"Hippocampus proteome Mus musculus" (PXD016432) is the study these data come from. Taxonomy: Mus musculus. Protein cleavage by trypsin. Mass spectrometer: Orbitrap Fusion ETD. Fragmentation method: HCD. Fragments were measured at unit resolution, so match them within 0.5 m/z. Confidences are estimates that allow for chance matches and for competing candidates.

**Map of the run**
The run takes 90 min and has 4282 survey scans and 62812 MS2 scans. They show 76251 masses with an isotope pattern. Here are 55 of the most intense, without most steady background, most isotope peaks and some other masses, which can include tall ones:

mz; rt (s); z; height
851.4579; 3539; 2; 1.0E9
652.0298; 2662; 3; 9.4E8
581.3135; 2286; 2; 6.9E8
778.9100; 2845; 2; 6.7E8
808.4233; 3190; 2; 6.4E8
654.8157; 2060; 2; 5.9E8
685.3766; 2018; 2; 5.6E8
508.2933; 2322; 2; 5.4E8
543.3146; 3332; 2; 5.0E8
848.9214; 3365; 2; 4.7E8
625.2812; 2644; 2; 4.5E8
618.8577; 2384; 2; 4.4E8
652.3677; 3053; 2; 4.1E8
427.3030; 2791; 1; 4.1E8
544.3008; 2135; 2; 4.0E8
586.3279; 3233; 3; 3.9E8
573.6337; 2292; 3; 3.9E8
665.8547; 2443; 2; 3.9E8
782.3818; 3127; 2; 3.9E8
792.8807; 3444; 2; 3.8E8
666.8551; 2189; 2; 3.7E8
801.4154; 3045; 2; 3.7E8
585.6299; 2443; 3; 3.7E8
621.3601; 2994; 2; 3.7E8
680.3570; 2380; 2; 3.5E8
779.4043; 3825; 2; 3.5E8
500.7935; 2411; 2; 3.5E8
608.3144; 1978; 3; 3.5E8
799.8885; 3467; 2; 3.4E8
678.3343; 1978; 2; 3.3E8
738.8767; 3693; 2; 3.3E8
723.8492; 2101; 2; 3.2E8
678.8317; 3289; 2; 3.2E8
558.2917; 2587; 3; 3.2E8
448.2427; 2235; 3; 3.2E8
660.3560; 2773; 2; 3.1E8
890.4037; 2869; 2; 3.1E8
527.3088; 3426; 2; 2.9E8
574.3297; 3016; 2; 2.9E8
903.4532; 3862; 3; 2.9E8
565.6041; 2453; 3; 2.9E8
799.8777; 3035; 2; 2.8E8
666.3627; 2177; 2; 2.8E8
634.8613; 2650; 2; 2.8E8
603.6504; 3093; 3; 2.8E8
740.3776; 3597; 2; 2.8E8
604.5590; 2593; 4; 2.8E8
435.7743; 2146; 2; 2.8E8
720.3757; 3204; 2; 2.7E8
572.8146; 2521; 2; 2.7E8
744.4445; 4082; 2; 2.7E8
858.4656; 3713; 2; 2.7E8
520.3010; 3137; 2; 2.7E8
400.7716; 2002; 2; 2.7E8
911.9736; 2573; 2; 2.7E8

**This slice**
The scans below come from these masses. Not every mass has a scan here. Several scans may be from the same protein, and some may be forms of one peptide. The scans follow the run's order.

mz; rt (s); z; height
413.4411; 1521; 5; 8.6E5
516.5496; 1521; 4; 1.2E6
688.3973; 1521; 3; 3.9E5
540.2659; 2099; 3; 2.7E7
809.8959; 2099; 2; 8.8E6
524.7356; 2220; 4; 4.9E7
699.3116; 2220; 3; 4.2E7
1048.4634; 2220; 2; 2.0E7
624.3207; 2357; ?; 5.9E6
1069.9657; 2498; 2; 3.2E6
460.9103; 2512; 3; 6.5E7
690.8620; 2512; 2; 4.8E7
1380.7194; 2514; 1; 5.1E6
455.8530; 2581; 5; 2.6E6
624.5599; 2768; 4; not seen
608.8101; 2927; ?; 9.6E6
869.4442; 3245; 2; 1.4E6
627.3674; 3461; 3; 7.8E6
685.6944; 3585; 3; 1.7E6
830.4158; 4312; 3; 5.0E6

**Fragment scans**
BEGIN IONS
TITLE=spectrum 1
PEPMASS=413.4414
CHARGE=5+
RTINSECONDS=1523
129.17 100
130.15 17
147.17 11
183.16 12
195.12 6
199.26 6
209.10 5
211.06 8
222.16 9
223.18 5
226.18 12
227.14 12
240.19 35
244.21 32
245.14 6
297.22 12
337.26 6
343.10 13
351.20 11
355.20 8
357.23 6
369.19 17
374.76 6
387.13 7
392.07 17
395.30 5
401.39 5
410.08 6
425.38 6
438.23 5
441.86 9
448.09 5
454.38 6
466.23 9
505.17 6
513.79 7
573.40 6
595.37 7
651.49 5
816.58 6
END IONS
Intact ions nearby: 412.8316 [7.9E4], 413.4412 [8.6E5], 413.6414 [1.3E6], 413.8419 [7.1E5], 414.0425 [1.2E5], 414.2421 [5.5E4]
Fragment assignments: y1 +K (147.17), y2 +P (244.21), y3 +L (357.23), y7 (816.58), y9²⁺ +PL (513.79), y9³⁺ (343.10), y12³⁺ +PAK (441.86), b3 +EKE (387.13), y1-H2O (129.17), y2-H2O (226.18), y2-NH3 (227.14), b2-H2O (240.19), b3-H2O (369.19), b4-H2O (466.23), b5-H2O (595.37)
Sequences that fit:
* EKEPEKPAKPLTTEKLPK 90%
Protein: Stromal membrane-associated protein 1 (Smap1, Q91VZ6)

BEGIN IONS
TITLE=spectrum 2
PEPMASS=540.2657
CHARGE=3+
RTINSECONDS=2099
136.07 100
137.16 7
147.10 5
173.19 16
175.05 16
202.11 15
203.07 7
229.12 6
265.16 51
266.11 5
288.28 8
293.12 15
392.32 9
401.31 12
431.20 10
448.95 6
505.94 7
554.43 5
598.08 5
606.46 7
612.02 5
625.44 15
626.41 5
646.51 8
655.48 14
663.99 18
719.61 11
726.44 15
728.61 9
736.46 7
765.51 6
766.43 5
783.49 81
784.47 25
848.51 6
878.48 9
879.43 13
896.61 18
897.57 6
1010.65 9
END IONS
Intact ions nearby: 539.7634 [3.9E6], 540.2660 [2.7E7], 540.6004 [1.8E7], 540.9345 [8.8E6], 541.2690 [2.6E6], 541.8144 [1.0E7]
Fragment assignments: y1 +R (175.05), y2 +L (288.28), y3 +L (401.31), y5 +SH (625.44), y6 +T (726.44), y7 +G (783.49), y7²⁺ (392.32), y8 +L (896.61), y8²⁺ (448.95), y9 +N (1010.65), y9²⁺ (505.94), y11²⁺ +SN (606.46), y12²⁺ +D (663.99), y13²⁺ +E (728.61), b2 +YE (293.12), b2²⁺ (147.10), y7-H2O (765.51), y13-H2O²⁺ (719.61), a2 (265.16), immonium Y (136.07), y5 isotope (626.41), y7 isotope (784.47), y8 isotope (897.57)
Sequences that fit:
* YEDSNNLGTSHLLR 99%
Protein: Cytochrome b-c1 complex subunit 2, mitochondrial (Uqcrc2, Q9DB77)

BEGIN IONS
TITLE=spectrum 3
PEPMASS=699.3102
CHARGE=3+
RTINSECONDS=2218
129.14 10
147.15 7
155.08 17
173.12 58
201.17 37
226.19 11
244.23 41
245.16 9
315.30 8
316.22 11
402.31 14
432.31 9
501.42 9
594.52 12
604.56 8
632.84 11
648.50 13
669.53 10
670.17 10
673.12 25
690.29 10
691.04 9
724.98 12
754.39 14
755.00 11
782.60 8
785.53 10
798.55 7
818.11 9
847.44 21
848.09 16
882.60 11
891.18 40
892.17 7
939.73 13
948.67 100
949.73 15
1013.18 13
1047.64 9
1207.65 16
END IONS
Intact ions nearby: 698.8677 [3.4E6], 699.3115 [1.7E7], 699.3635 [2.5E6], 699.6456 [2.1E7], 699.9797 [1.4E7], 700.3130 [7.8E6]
Fragment assignments: y1 +K (147.15), y2 +P (244.23), y3 +A (315.30), y4 +S (402.31), y5 +V (501.42), y6 +F (648.50), y7 +H (785.53), y9 +VY (1047.64), y10 +C[Carbamidomethyl] (1207.65), y10²⁺ (604.56), y11²⁺ +H (673.12), y12²⁺ +Y (754.39), y14²⁺ +GE (847.44), y15²⁺ +S (891.18), y16³⁺ +D (632.84), y17²⁺ +E (1013.18), b2 +AE (201.17), b3 +D (316.22), b12²⁺ (724.98), b13²⁺ +F (798.55), b14²⁺ +V (848.09), y1-H2O (129.14), y2-H2O (226.19), y16-H2O²⁺ (939.73), a2 (173.12), b15-H2O²⁺ or y15-NH3²⁺ (882.60), y8 or y16²⁺ (948.67)
Sequences that fit:
* AEDSGEYHC[Carbamidomethyl]VYHFVSAPK 99%
Protein: Neuroplastin (Nptn, P97300)

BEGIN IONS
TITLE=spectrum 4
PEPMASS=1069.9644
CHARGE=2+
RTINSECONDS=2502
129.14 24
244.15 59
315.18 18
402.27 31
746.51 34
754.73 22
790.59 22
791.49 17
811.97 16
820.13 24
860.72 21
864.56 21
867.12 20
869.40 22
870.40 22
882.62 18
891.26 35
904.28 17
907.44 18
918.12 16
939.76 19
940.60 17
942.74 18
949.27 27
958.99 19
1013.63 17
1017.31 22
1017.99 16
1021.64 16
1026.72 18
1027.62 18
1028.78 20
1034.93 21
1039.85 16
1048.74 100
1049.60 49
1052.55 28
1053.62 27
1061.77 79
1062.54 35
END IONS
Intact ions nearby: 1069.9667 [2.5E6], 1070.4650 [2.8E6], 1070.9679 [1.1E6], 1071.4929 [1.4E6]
Fragment assignments: no assignments
Sequences that fit: unidentified

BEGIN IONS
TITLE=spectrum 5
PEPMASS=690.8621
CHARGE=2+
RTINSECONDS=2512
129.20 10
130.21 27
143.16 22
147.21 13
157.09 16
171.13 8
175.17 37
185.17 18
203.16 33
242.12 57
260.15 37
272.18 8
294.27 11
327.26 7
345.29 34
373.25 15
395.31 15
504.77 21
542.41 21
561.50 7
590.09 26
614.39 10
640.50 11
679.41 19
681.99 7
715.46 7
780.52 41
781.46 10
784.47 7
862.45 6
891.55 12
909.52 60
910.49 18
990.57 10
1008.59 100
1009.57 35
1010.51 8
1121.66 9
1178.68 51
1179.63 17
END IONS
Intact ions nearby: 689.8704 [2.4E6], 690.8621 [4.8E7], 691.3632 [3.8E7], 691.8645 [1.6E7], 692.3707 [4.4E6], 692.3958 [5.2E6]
Fragment assignments: y1 +K (147.21), y2 +F (294.27), y3 +T (395.31), y4 +F (542.41), y5 +H (679.41), y6 +T (780.52), y7 +E (909.52), y8 +V (1008.59), y8²⁺ (504.77), y9 +I (1121.66), y9²⁺ (561.50), y10 +G (1178.68), y10²⁺ (590.09), y11²⁺ +T (640.50), b2 +TT (203.16), b3 +G (260.15), b4 +I (373.25), y1-H2O (129.20), y1-NH3 (130.21), y7-H2O (891.55), y8-H2O (990.57), b2-H2O (185.17), b3-H2O (242.12), a2 (175.17), a4 (345.29), precursor-H2O²⁺ (681.99), y6 isotope (781.46), y7 isotope (910.49), y8 isotope (1009.57), y10 isotope (1179.63)
Sequences that fit:
* TTGIVETHFTFK 99%
Protein: Guanine nucleotide-binding protein G(o) subunit alpha (Gnao1, P18872) (or a close relative)

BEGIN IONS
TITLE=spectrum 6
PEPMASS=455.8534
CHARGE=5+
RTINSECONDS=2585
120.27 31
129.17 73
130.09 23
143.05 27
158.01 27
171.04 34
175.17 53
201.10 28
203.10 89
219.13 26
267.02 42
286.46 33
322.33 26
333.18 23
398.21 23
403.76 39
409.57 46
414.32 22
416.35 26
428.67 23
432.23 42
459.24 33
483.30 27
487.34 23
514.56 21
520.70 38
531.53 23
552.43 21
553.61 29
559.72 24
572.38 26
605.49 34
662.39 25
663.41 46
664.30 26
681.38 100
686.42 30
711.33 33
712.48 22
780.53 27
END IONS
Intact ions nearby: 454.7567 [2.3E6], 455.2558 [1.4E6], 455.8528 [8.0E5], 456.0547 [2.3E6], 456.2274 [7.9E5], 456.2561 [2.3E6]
Fragment assignments: y1 +R (175.17), y2 +F (322.33), y3 +H (459.24), y4 +L (572.38), y5 +N (686.42), y9²⁺ (605.49), y13³⁺ (559.72), b5 (487.34), immonium F (120.27)
Sequences that fit:
* VKTTGIVETHFTFKNLHFR 99%
Protein: Guanine nucleotide-binding protein G(o) subunit alpha (Gnao1, P18872)

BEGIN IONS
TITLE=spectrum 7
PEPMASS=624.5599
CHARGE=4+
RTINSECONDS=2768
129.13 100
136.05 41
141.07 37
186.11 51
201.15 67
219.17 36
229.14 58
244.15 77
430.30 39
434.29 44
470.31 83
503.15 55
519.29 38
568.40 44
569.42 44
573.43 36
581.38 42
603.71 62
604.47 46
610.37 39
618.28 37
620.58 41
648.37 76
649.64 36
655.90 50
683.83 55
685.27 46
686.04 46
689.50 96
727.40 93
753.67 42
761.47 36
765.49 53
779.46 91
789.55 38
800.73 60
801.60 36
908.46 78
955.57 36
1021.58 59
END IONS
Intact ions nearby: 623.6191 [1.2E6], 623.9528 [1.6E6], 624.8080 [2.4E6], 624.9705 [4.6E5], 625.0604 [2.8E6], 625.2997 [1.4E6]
Fragment assignments: y4 (434.29), y5 +F (581.38), y10²⁺ (603.71), y11²⁺ +Y (685.27), y12²⁺ +H (753.67), y12³⁺ (503.15), y16³⁺ (655.90), y17³⁺ +T (689.50), b4 (430.30), b6 +TS (618.28), immonium Y (136.05)
Sequences that fit:
* MGKITSEELHYFVQNHFTSAR 90%
Protein: Cytochrome b-c1 complex subunit 2, mitochondrial (Uqcrc2, Q9DB77)

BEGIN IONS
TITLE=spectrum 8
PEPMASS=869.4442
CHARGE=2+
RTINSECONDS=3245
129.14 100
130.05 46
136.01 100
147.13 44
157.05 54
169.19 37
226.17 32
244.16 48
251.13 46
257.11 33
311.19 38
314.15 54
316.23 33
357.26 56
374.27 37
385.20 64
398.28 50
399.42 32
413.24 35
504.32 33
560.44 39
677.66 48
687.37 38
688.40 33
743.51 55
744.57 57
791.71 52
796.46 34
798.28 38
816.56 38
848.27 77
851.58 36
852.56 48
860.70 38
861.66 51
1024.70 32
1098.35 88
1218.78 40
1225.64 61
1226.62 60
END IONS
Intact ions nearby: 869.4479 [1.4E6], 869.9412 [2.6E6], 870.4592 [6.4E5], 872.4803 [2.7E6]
Fragment assignments: y1 +K (147.13), y3 +NL (374.27), y4 +W (560.44), y5 +Q (688.40), y6 +Y (851.58), y10 (1225.64), y13²⁺ +LDK (791.71), b1 +[Carbamyl]-L (157.05), b3 +LD (385.20), b7 (816.56), a1 (129.14), a3 (357.26), a6 (687.37), precursor-H2O²⁺ (860.70), immonium Y (136.01)
Sequences that fit:
* [Carbamyl]-LLDKSDTAYQWNLK 90%
Protein: Oligodendrocyte-myelin glycoprotein (Omg, Q63912)

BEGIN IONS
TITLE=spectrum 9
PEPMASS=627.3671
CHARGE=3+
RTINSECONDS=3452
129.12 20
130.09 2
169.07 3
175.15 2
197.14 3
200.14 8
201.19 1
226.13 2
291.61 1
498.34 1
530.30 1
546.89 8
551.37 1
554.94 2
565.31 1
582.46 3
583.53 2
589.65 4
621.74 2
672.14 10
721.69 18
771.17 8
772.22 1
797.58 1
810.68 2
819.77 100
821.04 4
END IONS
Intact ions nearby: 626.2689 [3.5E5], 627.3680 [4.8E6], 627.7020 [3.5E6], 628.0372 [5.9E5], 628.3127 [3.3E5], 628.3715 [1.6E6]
Fragment assignments: y1 +R (175.15), y5 (582.46), y13²⁺ (672.14), y14²⁺ +V (721.69), y15²⁺ +V (771.17), y16²⁺ +P (819.77), y16³⁺ (546.89), y17³⁺ +K (589.65), y16-H2O²⁺ (810.68), b2-NH3 (226.13), precursor-H2O³⁺ (621.74)
Sequences that fit:
* [Carbamyl]-AKPVVSFIAGITAPPGRR 35%
Protein: Succinate--CoA ligase [ADP/GDP-forming] subunit alpha, mitochondrial (Suclg1, Q9WUM5), if the peptide is right

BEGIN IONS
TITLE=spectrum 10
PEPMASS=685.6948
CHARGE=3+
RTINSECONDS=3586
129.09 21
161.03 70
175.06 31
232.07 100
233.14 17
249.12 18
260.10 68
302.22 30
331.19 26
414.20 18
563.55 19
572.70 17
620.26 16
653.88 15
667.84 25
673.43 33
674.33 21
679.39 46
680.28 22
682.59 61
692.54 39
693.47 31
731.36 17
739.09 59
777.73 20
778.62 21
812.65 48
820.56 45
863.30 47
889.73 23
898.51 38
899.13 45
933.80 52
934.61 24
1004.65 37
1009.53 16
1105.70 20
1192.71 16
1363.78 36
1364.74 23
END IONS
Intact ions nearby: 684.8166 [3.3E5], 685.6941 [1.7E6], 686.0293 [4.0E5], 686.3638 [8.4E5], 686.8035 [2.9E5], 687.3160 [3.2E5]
Fragment assignments: y1 +R (175.06), y4 +LFK (563.55), y5 +E (692.54), y6 +Q (820.56), y7 +I (933.80), y8 +A (1004.65), y9 +T (1105.70), y10 +S (1192.71), y11²⁺ +N (653.88), y13²⁺ +IG (739.09), y14²⁺ +F (812.65), y16²⁺ +AT (898.51), b2 +M[Carbamidomethyl]A (260.10), b3 +A (331.19), y16-H2O²⁺ (889.73), b4-H2O (414.20), b7-H2O (731.36), a1 (161.03), a2 (232.07), b13-H2O²⁺ or y12-H2O²⁺ (673.43), y12²⁺ or b13²⁺ (682.59), y15²⁺ or b8 (863.30), y12 or b13 (1363.78), y7 isotope (934.61)
Sequences that fit:
* M[Carbamidomethyl]AATFIGNSTAIQELFKR 50%
* [Carbamidomethyl]-MAATFIGNSTAIQELFKR 20%
Protein: Tubulin beta-4A chain (Tubb4a, Q9D6F9), if the peptide is right

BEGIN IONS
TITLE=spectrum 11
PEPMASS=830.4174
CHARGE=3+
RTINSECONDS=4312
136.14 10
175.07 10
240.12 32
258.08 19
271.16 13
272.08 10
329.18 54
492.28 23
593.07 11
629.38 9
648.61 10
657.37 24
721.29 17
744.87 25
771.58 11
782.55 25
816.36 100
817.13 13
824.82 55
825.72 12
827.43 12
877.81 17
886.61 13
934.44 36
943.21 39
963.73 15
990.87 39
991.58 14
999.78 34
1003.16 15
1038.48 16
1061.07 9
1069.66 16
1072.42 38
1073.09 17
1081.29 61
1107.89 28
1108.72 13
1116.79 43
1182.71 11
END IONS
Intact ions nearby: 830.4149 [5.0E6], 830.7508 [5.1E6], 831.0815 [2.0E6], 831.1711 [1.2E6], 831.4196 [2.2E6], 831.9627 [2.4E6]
Fragment assignments: y1 +R (175.07), y8²⁺ (593.07), y9²⁺ +E (657.37), y11²⁺ +LD (771.58), y13²⁺ +TE (886.61), y14²⁺ +I (943.21), y15²⁺ +I (999.78), y16²⁺ +Y (1081.29), y16³⁺ (721.29), y17²⁺ +A (1116.79), y17³⁺ (744.87), y18³⁺ +L (782.55), b2 +[Carbamyl]-TL (258.08), b3 +A (329.18), b4 +Y (492.28), b16²⁺ (1003.16), b2-H2O (240.12), precursor-H2O³⁺ (824.82), immonium Y (136.14)
Sequences that fit:
* [Carbamyl]-TLAYIITELDEREREEFYR 85%
Protein: V-type proton ATPase subunit D (Atp6v1d, P57746)

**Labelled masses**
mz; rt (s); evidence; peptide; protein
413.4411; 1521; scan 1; EKEPEKPAKPLTTEKLPK; Smap1
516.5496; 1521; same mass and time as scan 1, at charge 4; EKEPEKPAKPLTTEKLPK; Smap1
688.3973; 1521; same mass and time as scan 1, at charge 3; EKEPEKPAKPLTTEKLPK; Smap1
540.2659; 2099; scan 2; YEDSNNLGTSHLLR; Uqcrc2
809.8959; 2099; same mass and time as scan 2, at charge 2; YEDSNNLGTSHLLR; Uqcrc2
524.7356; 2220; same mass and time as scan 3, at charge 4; AEDSGEYHC[Carbamidomethyl]VYHFVSAPK; Nptn
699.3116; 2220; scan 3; AEDSGEYHC[Carbamidomethyl]VYHFVSAPK; Nptn
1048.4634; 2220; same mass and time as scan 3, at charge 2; AEDSGEYHC[Carbamidomethyl]VYHFVSAPK; Nptn
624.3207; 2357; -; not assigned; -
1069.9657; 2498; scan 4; not assigned; -
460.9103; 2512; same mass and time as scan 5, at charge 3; TTGIVETHFTFK; Gnao1 (or a close relative)
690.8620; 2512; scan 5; TTGIVETHFTFK; Gnao1 (or a close relative)
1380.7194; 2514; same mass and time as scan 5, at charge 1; TTGIVETHFTFK; Gnao1 (or a close relative)
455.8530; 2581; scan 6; VKTTGIVETHFTFKNLHFR; Gnao1
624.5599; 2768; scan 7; MGKITSEELHYFVQNHFTSAR; Uqcrc2
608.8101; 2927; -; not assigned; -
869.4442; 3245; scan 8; [Carbamyl]-LLDKSDTAYQWNLK; Omg
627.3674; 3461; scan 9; [Carbamyl]-AKPVVSFIAGITAPPGRR (only a guess); Suclg1, if the peptide is right
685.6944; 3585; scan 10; M[Carbamidomethyl]AATFIGNSTAIQELFKR (only a guess); Tubb4a, if the peptide is right
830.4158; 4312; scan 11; [Carbamyl]-TLAYIITELDEREREEFYR; Atp6v1d

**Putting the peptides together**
- Scans 2 and 7: 2 peptides of Cytochrome b-c1 complex subunit 2, mitochondrial (Uqcrc2, Q9DB77). These scans cover residues 71-84 and 197-217 of its 453 residues.
- Scans 5 and 6: 2 peptides of Guanine nucleotide-binding protein G(o) subunit alpha (Gnao1, P18872). These scans cover residues 180-198 of its 354 residues. 1 of the peptides could also come from a close relative.